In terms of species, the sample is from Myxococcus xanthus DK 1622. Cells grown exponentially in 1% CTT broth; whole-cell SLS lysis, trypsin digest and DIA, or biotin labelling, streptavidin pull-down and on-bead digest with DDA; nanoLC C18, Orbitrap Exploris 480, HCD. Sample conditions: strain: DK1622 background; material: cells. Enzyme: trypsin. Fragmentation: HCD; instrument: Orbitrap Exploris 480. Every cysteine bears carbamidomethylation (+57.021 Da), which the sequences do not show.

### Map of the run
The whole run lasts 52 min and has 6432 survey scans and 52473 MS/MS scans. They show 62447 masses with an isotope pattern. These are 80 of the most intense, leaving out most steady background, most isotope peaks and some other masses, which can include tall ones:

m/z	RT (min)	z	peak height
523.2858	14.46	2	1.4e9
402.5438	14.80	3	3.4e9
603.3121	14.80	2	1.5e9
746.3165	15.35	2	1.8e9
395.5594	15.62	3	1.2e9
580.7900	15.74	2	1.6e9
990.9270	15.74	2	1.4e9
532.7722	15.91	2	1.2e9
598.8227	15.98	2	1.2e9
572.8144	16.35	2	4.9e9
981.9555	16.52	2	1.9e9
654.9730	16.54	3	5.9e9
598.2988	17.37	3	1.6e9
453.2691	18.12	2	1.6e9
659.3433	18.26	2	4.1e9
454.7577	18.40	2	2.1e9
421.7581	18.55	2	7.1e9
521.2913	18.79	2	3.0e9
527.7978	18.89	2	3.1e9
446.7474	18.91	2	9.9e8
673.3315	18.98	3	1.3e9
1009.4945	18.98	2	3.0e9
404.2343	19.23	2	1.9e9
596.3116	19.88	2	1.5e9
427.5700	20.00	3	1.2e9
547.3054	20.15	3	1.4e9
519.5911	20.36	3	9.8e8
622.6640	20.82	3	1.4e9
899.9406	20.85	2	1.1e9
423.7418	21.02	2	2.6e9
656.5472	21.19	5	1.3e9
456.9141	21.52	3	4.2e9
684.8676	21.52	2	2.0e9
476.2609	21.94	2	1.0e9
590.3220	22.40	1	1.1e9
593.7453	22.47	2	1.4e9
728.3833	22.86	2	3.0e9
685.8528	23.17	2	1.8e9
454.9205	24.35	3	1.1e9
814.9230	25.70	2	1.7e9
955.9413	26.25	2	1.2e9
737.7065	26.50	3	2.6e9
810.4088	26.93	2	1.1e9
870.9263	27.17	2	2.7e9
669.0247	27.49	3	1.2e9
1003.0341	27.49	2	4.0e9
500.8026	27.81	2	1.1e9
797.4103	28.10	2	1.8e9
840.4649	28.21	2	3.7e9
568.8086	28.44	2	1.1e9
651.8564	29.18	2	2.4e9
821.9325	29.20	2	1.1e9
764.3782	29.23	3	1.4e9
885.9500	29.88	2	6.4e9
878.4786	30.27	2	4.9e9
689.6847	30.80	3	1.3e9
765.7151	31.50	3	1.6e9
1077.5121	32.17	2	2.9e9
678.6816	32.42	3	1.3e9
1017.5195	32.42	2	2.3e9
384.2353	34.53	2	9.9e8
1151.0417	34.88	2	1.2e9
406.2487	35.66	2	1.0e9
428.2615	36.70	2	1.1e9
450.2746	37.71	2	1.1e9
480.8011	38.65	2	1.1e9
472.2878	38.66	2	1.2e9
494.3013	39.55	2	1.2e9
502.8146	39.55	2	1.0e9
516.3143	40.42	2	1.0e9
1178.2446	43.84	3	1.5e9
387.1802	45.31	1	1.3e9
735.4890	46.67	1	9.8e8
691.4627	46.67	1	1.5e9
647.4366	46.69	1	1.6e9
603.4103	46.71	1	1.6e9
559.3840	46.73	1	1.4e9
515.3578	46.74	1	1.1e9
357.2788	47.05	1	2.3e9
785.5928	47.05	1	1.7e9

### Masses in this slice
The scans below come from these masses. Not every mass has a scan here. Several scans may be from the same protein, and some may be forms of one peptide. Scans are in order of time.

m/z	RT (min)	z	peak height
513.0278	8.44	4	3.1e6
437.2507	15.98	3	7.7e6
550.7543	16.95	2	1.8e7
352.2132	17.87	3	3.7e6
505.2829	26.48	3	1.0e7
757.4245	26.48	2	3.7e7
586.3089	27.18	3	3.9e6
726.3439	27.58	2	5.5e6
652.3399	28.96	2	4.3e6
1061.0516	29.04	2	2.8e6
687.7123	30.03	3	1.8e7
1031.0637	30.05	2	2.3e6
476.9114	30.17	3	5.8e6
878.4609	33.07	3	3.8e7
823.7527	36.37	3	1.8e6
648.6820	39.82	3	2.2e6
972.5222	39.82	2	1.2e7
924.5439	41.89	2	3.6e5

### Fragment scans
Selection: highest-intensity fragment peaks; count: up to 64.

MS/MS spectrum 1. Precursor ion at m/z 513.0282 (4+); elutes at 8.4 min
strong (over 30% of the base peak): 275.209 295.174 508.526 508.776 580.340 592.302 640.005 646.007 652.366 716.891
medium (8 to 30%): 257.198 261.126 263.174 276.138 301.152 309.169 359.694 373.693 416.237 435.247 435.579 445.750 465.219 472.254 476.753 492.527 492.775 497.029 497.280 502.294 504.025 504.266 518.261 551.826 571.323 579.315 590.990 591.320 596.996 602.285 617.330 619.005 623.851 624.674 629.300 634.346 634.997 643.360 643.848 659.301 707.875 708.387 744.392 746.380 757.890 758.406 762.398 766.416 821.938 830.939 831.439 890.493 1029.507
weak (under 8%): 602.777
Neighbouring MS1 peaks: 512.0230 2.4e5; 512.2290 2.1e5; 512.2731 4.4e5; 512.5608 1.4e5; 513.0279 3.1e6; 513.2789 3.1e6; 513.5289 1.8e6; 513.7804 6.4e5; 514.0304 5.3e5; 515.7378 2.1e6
Top candidate: no reliable match

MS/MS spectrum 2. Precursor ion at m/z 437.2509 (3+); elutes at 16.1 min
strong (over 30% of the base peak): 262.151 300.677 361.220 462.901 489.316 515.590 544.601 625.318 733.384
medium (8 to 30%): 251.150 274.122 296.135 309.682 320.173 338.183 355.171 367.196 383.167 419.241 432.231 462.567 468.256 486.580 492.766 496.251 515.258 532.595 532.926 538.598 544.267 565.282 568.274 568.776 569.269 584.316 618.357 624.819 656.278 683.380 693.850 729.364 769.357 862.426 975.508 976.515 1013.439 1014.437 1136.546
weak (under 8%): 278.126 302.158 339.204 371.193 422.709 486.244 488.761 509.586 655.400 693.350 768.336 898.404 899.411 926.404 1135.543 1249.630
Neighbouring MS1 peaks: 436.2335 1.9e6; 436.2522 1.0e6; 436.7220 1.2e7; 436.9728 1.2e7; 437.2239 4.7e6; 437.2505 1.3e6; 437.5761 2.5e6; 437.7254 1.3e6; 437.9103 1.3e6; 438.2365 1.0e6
Top candidate: unknown
Seems to contain ions of: LSSAHLCLEDEKVSR (4+, m/z 436.72): y2 262.151, y3 361.220, y4 489.316, b5 496.251, y5 618.357, y6 733.384, y7 862.426, y8 975.508, y9 1135.543

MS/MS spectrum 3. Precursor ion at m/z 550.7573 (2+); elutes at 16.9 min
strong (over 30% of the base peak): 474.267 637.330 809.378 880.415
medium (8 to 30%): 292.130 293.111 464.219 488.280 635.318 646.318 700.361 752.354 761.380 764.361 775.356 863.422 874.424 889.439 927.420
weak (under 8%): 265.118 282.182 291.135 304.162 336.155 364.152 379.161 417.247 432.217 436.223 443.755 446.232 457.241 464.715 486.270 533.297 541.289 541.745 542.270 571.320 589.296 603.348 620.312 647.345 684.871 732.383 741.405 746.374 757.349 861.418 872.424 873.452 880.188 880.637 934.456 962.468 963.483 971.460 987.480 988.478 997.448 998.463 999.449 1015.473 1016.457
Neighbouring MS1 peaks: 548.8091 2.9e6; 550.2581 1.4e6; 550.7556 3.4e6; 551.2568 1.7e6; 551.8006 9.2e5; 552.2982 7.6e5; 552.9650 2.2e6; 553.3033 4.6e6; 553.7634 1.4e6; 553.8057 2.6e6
Top candidate: GYAGDYGLER - 0.90
Source protein: D-lysine 5,6-aminomutase, beta subunit (kamE, Q1D464)
Peak annotations:
| m/z | ion |
|---|---|
| 292.130 | b3 |
| 304.162 | y2 |
| 417.247 | y3 |
| 457.241 | y4-NH3 |
| 474.267 | y4 |
| 541.745 | parent-H2O^2 |
| 637.330 | y5 |
| 752.354 | y6 |
| 809.378 | y7 |
| 880.415 | y8 |
Further peaks fit a co-eluting peptide: TAYEM[+15.9949]ALER (2+, m/z 550.26): b3 336.155, y4 488.280, y5 635.318, y6 764.361, y7 927.420, y8 998.463

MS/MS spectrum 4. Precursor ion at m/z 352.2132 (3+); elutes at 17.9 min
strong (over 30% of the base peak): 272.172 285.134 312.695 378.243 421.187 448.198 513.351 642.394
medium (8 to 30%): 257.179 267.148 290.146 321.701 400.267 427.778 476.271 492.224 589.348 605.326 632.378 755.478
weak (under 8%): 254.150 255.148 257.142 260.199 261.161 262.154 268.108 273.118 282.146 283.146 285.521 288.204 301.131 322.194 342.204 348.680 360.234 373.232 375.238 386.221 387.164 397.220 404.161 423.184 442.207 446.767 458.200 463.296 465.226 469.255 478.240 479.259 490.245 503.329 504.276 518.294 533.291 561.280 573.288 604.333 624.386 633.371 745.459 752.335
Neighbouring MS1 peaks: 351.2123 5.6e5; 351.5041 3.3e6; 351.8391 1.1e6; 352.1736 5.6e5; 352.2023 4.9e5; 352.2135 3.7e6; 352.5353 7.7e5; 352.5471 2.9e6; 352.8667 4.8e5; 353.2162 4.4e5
Top candidate: EAVLELKPR - 0.99
Source protein: Kynureninase (kynU, Q1DDU5)
Peak annotations:
| m/z | ion |
|---|---|
| 255.148 | y2-NH3 |
| 257.179 | y4^2 |
| 272.172 | y2 |
| 282.146 | b3-H2O |
| 285.521 | y7^3 |
| 312.695 | y5-H2O^2 |
| 321.701 | y5^2 |
| 342.204 | internal-VLE |
| 378.243 | y6^2 |
| 400.267 | y3 |
| 427.778 | y7^2 |
| 463.296 | y8^2 |
| 513.351 | y4 |
| 624.386 | y5-H2O |
| 642.394 | y5 |
| 755.478 | y6 |
Further peaks fit a co-eluting peptide: FHYIAMDR (3+, m/z 351.50): b2 285.134, y2 290.146, y3 421.187, b3 448.198, y4 492.224, b4 561.280

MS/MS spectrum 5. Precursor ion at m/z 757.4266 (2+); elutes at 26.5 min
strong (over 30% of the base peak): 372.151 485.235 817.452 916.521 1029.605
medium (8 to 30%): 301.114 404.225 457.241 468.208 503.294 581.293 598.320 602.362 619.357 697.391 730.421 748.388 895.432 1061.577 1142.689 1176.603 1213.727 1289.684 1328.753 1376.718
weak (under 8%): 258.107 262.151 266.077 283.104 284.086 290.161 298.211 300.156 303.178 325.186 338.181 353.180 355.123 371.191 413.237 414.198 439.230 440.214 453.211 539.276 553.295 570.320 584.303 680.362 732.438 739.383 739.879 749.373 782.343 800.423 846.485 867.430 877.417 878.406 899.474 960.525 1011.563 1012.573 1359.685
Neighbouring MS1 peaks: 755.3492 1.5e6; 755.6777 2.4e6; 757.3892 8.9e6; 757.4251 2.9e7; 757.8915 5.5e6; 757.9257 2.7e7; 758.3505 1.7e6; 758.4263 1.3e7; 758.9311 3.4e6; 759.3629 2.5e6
Top candidate: NADAILVSQVVTQR - 0.90
Source protein: D-lysine 5,6-aminomutase, beta subunit (kamE, Q1D464)
Peak annotations:
| m/z | ion |
|---|---|
| 258.107 | internal-ADA |
| 283.104 | b3-H2O |
| 284.086 | b3-NH3 |
| 298.211 | internal-AIL |
| 300.156 | internal-DAI |
| 301.114 | b3 |
| 303.178 | y2 |
| 355.123 | b4-NH3 |
| 371.191 | internal-ADAI |
| 372.151 | b4 |
| 404.225 | y3 |
| 413.237 | internal-DAIL |
| 457.241 | a5 |
| 468.208 | b5-NH3 |
| 485.235 | b5 |
| 503.294 | y4 |
| 581.293 | b6-NH3 |
| 598.320 | b6 |
| 602.362 | y5 |
| 680.362 | b7-NH3 |
| 697.391 | b7 |
| 730.421 | y6 |
| 800.423 | y7-NH3 |
| 817.452 | y7 |
| 916.521 | y8 |
| 1012.573 | y9-NH3 |
| 1029.605 | y9 |
| 1142.689 | y10 |
| 1213.727 | y11 |
| 1328.753 | y12 |
Further peaks fit a co-eluting peptide: HSLDTNNIPFLSR (2+, m/z 757.39): y2 262.151, b3 338.181, b4 453.211, y5 619.357, y6 732.438, b7 782.343, y7 846.485, b8 895.432, y8 960.525, y9 1061.577, y10 1176.603, y11 1289.684, y12 1376.718

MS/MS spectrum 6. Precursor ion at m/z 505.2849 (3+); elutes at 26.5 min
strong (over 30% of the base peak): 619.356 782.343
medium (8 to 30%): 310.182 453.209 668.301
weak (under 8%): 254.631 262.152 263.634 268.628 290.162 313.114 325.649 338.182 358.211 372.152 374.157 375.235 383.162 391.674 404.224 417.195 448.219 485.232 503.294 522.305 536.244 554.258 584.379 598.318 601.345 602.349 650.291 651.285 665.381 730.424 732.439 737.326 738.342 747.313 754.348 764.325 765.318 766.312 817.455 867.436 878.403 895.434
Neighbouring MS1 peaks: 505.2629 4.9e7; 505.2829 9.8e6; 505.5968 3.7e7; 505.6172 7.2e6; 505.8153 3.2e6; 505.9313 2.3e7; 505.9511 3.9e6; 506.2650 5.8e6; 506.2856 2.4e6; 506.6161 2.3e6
The same neutral mass as scan 5, at another charge and at about the same time. The peaks in common include that scan's b4, b5, b6, y3, y4, y6 and y7.
Top candidate: NADAILVSQVVTQR - 0.90
Source protein: D-lysine 5,6-aminomutase, beta subunit (kamE, Q1D464)
Peak annotations:
| m/z | ion |
|---|---|
| 372.152 | b4 |
| 404.224 | y3 |
| 485.232 | b5 |
| 503.294 | y4 |
| 598.318 | b6 |
| 730.424 | y6 |
| 817.455 | y7 |
Further peaks fit a co-eluting peptide: HSLDTNNIPFLSR (3+, m/z 505.26): y2 262.152, b3 338.182, y3 375.235, b4 453.209, y4 522.305, b5 554.258, y5 619.356, b6 668.301, y6 732.439, b7 782.343

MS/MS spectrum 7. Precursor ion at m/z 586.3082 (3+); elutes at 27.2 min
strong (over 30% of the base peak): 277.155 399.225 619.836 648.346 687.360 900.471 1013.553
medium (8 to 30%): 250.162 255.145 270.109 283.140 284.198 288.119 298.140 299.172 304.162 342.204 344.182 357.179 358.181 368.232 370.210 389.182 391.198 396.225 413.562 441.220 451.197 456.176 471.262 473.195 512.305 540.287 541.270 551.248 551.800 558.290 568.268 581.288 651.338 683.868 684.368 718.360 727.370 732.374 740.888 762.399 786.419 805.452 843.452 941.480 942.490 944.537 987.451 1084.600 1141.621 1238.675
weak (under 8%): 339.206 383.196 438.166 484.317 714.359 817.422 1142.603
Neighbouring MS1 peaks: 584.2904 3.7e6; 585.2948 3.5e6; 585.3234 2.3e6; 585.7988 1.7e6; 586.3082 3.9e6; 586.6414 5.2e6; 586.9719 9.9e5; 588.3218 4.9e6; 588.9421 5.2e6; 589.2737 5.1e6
Top candidate: YLNAGPGALGGVFVHER - 0.99
Source protein: Kynureninase (kynU, Q1DDU5)
Peak annotations:
| m/z | ion |
|---|---|
| 277.155 | b2 |
| 283.140 | internal-AGPG |
| 299.172 | internal-LNA |
| 304.162 | y2 |
| 339.206 | internal-PGAL |
| 344.182 | y5^2 |
| 391.198 | b3 |
| 396.225 | internal-PGALG |
| 441.220 | y3 |
| 540.287 | y4 |
| 619.836 | y12^2 |
| 648.346 | y13^2 |
| 683.868 | y14^2 |
| 684.368 | y14^2 isotope |
| 687.360 | y5 |
| 732.374 | y15-NH3^2 |
| 740.888 | y15^2 |
| 786.419 | y6 |
| 843.452 | y7 |
| 900.471 | y8 |
| 1013.553 | y9 |
| 1084.600 | y10 |
| 1141.621 | y11 |
| 1238.675 | y12 |

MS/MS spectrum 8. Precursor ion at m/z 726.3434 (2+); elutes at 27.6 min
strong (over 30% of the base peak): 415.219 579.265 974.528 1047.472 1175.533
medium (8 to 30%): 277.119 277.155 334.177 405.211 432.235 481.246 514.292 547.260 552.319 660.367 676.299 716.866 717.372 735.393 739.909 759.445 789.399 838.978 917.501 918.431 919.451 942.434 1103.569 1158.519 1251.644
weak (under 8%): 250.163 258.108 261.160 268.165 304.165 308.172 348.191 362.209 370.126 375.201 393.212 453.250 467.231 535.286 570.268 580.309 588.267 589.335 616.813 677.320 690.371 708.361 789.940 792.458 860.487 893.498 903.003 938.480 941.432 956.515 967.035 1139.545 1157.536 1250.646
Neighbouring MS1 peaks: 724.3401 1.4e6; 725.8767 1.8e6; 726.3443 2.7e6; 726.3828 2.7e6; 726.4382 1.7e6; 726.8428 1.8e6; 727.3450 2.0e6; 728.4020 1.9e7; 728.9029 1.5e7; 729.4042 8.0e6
Top candidate: YIQEELEDWAR - 0.99
Source protein: Kynureninase (kynU, Q1DDU5)
Peak annotations:
| m/z | ion |
|---|---|
| 277.155 | b2 |
| 405.211 | b3 |
| 432.235 | y3 |
| 547.260 | y4 |
| 579.265 | y9-H2O^2 |
| 588.267 | y9^2 |
| 676.299 | y5 |
| 789.399 | y6 |
| 918.431 | y7 |
| 1047.472 | y8 |
| 1157.536 | y9-H2O |
| 1158.519 | y9-NH3 |
| 1175.533 | y9 |

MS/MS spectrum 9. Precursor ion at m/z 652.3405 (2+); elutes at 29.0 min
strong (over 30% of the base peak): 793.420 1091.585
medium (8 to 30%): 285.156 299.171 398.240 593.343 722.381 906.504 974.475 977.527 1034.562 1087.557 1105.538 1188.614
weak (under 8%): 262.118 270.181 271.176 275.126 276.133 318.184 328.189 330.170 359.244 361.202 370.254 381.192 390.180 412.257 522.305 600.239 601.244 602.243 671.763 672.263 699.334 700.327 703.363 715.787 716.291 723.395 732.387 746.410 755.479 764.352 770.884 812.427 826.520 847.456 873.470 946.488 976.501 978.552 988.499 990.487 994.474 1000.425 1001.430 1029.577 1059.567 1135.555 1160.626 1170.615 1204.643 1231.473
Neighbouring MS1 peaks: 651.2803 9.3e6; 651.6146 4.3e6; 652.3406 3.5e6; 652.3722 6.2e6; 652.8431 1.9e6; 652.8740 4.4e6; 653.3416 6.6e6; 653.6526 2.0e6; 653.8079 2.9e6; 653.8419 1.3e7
Top candidate: unknown
Seems to contain ions of: VIGGAIAEAYLAR (2+, m/z 652.37): b3 270.181, b5 398.240, y4 522.305, y5 593.343, y6 722.381, y7 793.420, y8 906.504, y10 1034.562, y11 1091.585

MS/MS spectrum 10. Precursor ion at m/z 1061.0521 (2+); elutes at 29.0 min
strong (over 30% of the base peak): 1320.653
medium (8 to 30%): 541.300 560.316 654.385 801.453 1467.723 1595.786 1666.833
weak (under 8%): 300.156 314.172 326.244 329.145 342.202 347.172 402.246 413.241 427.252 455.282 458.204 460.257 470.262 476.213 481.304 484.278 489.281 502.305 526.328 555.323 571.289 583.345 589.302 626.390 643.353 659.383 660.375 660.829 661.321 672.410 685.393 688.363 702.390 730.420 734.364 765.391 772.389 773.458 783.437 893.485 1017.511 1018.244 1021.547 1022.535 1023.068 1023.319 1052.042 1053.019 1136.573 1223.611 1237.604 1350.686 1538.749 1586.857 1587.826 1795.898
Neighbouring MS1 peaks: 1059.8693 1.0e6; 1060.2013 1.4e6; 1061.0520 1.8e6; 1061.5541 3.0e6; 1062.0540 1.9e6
Top candidate: ILVEAGAFPSDQYAVASQVR - 0.99
Source protein: Kynureninase (kynU, Q1DDU5)
Peak annotations:
| m/z | ion |
|---|---|
| 300.156 | internal-VEA |
| 326.244 | b3 |
| 329.145 | internal-EAGA |
| 342.202 | internal-LVE |
| 347.172 | internal-AGAF |
| 402.246 | y3 |
| 413.241 | internal-LVEA |
| 455.282 | b4 |
| 489.281 | y4 |
| 526.328 | b5 |
| 560.316 | y5 |
| 583.345 | b6 |
| 626.390 | a7 |
| 654.385 | b7 |
| 659.383 | y6 |
| 660.829 | y12^2 |
| 730.420 | y7 |
| 734.364 | y13^2 |
| 773.458 | a8 |
| 783.437 | b8-H2O |
| 801.453 | b8 |
| 893.485 | y8 |
| 1021.547 | y9 |
| 1052.042 | parent-H2O^2 |
| 1136.573 | y10 |
| 1223.611 | y11 |
| 1320.653 | y12 |
| 1467.723 | y13 |
| 1538.749 | y14 |
| 1595.786 | y15 |
| 1666.833 | y16 |

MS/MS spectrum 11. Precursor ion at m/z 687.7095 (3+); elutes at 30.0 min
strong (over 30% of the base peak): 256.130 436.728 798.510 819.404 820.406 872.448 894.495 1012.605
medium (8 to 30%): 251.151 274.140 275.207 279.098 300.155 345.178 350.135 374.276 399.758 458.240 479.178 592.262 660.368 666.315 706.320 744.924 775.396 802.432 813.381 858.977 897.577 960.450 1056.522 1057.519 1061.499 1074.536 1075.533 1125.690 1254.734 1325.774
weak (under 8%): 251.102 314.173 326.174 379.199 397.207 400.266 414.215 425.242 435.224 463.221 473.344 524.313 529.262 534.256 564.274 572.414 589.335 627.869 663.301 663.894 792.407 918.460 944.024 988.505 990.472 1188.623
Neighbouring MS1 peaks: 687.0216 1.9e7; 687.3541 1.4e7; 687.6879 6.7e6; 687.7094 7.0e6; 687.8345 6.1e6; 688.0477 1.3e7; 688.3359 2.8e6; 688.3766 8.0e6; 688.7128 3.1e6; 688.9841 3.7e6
Top candidate: SSVALDYAEIDVPEVVVKK - 0.99
Source protein: D-lysine 5,6-aminomutase, beta subunit (kamE, Q1D464)
Peak annotations:
| m/z | ion |
|---|---|
| 251.102 | internal-DY-CO |
| 256.130 | b3-H2O |
| 274.140 | b3 |
| 275.207 | y2 |
| 279.098 | internal-DY |
| 300.155 | internal-ALD |
| 314.173 | internal-AEI |
| 326.174 | internal-VPE |
| 345.178 | b4 |
| 350.135 | internal-DYA |
| 374.276 | y3 |
| 399.758 | y7^2 |
| 425.242 | internal-IDVP |
| 463.221 | internal-ALDY |
| 473.344 | y4 |
| 479.178 | internal-DYAE |
| 572.414 | y5 |
| 627.869 | y11^2 |
| 744.924 | y13^2 |
| 798.510 | y7 |
| 802.432 | y14^2 |
| 858.977 | y15^2 |
| 894.495 | y16^2 |
| 897.577 | y8 |
| 944.024 | y17^2 |
| 1012.605 | y9 |
| 1125.690 | y10 |
| 1254.734 | y11 |
| 1325.774 | y12 |
Further peaks fit a co-eluting peptide: LHYYEIPASLPDATELAR (3+, m/z 687.02): b2 251.151, b3 414.215, y5 589.335, y6 660.368, b5 706.320, y7 775.396, b6 819.404, y8 872.448

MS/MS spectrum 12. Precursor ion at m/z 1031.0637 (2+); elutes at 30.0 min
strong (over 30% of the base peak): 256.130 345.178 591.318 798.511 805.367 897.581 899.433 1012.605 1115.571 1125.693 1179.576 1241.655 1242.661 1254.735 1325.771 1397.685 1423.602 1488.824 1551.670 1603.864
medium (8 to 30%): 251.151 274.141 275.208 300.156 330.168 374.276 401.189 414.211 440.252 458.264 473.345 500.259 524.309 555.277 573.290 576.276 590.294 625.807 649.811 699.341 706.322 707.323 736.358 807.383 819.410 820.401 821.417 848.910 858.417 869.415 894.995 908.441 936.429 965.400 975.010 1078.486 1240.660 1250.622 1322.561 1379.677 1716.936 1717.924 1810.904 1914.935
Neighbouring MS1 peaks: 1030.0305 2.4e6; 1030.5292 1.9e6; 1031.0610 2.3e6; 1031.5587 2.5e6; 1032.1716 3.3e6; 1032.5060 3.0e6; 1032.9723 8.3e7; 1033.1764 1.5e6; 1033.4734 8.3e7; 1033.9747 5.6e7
Same neutral mass as scan 11, in a different charge state and at about the same time. Recurring here: scan 11's y3, y4, y7, y8, y9, y10, y11 and y12.
Top candidate: SSVALDYAEIDVPEVVVKK - 0.99
Source protein: D-lysine 5,6-aminomutase, beta subunit (kamE, Q1D464)
Peak annotations:
| m/z | ion |
|---|---|
| 256.130 | b3-H2O |
| 274.141 | b3 |
| 275.208 | y2 |
| 300.156 | internal-ALD |
| 345.178 | b4 |
| 374.276 | y3 |
| 440.252 | b5-H2O |
| 458.264 | b5 |
| 473.345 | y4 |
| 524.309 | internal-PEVVV |
| 555.277 | b6-H2O |
| 573.290 | b6 |
| 736.358 | b7 |
| 798.511 | y7 |
| 807.383 | b8 |
| 897.581 | y8 |
| 908.441 | a9 |
| 936.429 | b9 |
| 1012.605 | y9 |
| 1125.693 | y10 |
| 1254.735 | y11 |
| 1325.771 | y12 |
| 1488.824 | y13 |
| 1603.864 | y14 |
| 1716.936 | y15 |
| 1717.924 | y15 isotope |
Further peaks fit a co-eluting peptide: VPGGPNVRDDSGVFPGYTVPNVYDPM[+15.9949]ISK (3+, m/z 1031.84): y5 591.318, y7 869.415, y10 1179.576, b13 1250.622, b14 1397.685, b19 1914.935

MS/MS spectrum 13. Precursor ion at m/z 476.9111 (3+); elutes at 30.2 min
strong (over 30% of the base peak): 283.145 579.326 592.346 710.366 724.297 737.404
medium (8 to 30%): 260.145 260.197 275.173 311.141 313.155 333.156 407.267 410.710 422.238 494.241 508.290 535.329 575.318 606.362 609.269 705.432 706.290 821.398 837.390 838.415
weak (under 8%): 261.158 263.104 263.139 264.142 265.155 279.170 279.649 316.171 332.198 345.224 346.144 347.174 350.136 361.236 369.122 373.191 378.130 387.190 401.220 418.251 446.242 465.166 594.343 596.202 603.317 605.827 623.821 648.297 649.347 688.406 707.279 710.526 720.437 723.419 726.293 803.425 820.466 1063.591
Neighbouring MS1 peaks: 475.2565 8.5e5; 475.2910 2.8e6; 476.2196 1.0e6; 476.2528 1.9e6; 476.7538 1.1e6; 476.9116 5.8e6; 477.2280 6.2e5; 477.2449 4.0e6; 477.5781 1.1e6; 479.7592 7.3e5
Top candidate: KMSFDDLNAFIK - 0.99
Source protein: D-lysine 5,6-aminomutase, beta subunit (kamE, Q1D464)
Peak annotations:
| m/z | ion |
|---|---|
| 260.145 | b2 |
| 260.197 | y2 |
| 332.198 | internal-AFI |
| 333.156 | internal-NAF |
| 347.174 | b3 |
| 350.136 | internal-SFD |
| 378.130 | internal-FDD |
| 407.267 | y3 |
| 446.242 | internal-LNAF |
| 494.241 | b4 |
| 575.318 | y5-NH3 |
| 592.346 | y5 |
| 609.269 | b5 |
| 688.406 | y6-NH3 |
| 705.432 | y6 |
| 706.290 | b6-H2O |
| 707.279 | b6-NH3 |
| 724.297 | b6 |
| 803.425 | y7-NH3 |
| 820.466 | y7 |
| 837.390 | b7 |
Further peaks fit a co-eluting peptide: DVMAIFAGK (2+, m/z 476.25): y3 275.173, b3 346.144, y4 422.238, y5 535.329, y6 606.362, y7 737.404

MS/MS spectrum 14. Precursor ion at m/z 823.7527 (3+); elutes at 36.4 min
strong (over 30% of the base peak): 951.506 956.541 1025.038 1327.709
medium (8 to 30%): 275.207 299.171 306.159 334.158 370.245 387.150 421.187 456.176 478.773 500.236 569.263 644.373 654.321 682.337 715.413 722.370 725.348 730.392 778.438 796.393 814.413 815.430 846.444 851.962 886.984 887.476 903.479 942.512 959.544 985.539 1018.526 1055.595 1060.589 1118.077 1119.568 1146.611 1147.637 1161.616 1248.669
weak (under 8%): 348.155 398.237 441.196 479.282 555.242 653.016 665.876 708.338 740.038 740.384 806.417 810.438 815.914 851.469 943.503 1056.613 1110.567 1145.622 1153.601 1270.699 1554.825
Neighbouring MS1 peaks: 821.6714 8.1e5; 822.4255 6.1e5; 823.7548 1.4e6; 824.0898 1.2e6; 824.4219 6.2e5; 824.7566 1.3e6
Top candidate: YAWFEAFNLGSQVPNEDLIKK - 0.99
Source protein: D-lysine 5,6-aminomutase, beta subunit (kamE, Q1D464)
Peak annotations:
| m/z | ion |
|---|---|
| 275.207 | y2 |
| 306.159 | internal-WF-CO |
| 334.158 | internal-WF |
| 348.155 | internal-FEA |
| 421.187 | b3 |
| 456.176 | internal-PNED |
| 478.773 | y8^2 |
| 682.337 | internal-PNEDLI |
| 851.469 | y15^2 |
| 886.984 | y16^2 |
| 942.512 | y17-H2O^2 |
| 951.506 | y17^2 |
| 956.541 | y8 |
| 1025.038 | y18^2 |
| 1055.595 | y9 |
| 1118.077 | y19^2 |
| 1153.601 | y20^2 |
| 1270.699 | y11 |
| 1327.709 | y12 |
| 1554.825 | y14 |

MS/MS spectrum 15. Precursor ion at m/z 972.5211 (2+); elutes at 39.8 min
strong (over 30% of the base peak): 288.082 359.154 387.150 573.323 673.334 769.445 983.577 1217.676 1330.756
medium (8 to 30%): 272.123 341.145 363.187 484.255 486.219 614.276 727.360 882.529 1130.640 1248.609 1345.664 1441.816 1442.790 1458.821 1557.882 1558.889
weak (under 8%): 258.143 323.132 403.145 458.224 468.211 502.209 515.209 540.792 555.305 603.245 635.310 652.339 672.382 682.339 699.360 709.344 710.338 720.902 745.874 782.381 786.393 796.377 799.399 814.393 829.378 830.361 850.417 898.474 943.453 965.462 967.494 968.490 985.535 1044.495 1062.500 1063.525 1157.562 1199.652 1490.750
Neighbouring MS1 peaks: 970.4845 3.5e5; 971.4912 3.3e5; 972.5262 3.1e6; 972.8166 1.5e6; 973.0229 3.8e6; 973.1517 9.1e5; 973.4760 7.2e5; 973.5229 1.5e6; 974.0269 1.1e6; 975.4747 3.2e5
Top candidate: DDGVVQLSFTLPVPLSEK - 0.99
Source protein: D-lysine 5,6-aminomutase, beta subunit (kamE, Q1D464)
Peak annotations:
| m/z | ion |
|---|---|
| 258.143 | y2-H2O |
| 272.123 | internal-DGV |
| 288.082 | b3 |
| 359.154 | a4 |
| 363.187 | y3 |
| 387.150 | b4 |
| 458.224 | a5 |
| 468.211 | b5-H2O |
| 486.219 | b5 |
| 573.323 | y5 |
| 614.276 | b6 |
| 709.344 | b7-H2O |
| 710.338 | b7-NH3 |
| 720.902 | y13-H2O^2 |
| 727.360 | b7 |
| 769.445 | y7 |
| 786.393 | a8 |
| 796.377 | b8-H2O |
| 814.393 | b8 |
| 882.529 | y8 |
| 943.453 | b9-H2O |
| 983.577 | y9 |
| 1044.495 | b10-H2O |
| 1062.500 | b10 |
| 1130.640 | y10 |
| 1217.676 | y11 |
| 1330.756 | y12 |
| 1458.821 | y13 |
| 1557.882 | y14 |
| 1558.889 | y14 isotope |
Further peaks fit a co-eluting peptide: QQANPLFVSLVEEDPPSVDFADIEQK (3+, m/z 972.48): b6 652.339, b8 898.474, y8 965.462, y11 1248.609, y12 1345.664

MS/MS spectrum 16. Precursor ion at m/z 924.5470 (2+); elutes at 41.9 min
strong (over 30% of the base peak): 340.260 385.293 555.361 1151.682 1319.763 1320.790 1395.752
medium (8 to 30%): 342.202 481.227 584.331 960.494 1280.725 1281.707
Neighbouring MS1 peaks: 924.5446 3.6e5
Top candidate: LILLDEPLTGLDPIGIR - 0.90
Source protein: ABC transporter, ATP-binding protein (MXAN_4750, Q1D361)
Peak annotations:
| m/z | ion |
|---|---|
| 340.260 | b3 |
| 342.202 | internal-LLD |
| 555.361 | y5 |
| 1151.682 | y11 |
| 1280.725 | y12 |
| 1395.752 | y13 |

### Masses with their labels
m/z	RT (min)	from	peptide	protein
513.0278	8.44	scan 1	unknown	-
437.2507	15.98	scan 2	unknown	-
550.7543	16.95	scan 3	GYAGDYGLER	kamE
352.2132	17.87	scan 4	EAVLELKPR	kynU
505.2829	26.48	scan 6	NADAILVSQVVTQR	kamE
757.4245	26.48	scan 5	NADAILVSQVVTQR	kamE
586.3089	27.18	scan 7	YLNAGPGALGGVFVHER	kynU
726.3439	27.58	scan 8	YIQEELEDWAR	kynU
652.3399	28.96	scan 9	unknown	-
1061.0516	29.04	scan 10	ILVEAGAFPSDQYAVASQVR	kynU
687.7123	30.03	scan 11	SSVALDYAEIDVPEVVVKK	kamE
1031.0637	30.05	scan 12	SSVALDYAEIDVPEVVVKK	kamE
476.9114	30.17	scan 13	KMSFDDLNAFIK	kamE
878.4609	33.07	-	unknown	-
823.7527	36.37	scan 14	YAWFEAFNLGSQVPNEDLIKK	kamE
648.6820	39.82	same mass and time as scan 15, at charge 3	DDGVVQLSFTLPVPLSEK	kamE
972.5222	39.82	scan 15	DDGVVQLSFTLPVPLSEK	kamE
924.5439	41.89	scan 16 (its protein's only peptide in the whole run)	LILLDEPLTGLDPIGIR	ABC transporter, ATP-binding protein (Q1D361) (rests on one peptide)

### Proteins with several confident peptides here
- Scans 3, 5, 6, 11, 12, 13, 14 and 15: 6 peptides of D-lysine 5,6-aminomutase, beta subunit (kamE, Q1D464). These scans cover residues 17-34, 72-101, 132-162 and 167-180 of its 261 residues.
- Scans 4, 7, 8 and 10: 4 peptides of Kynureninase (kynU, Q1DDU5). These scans cover residues 59-69, 131-150, 158-166 and 250-266 of its 426 residues.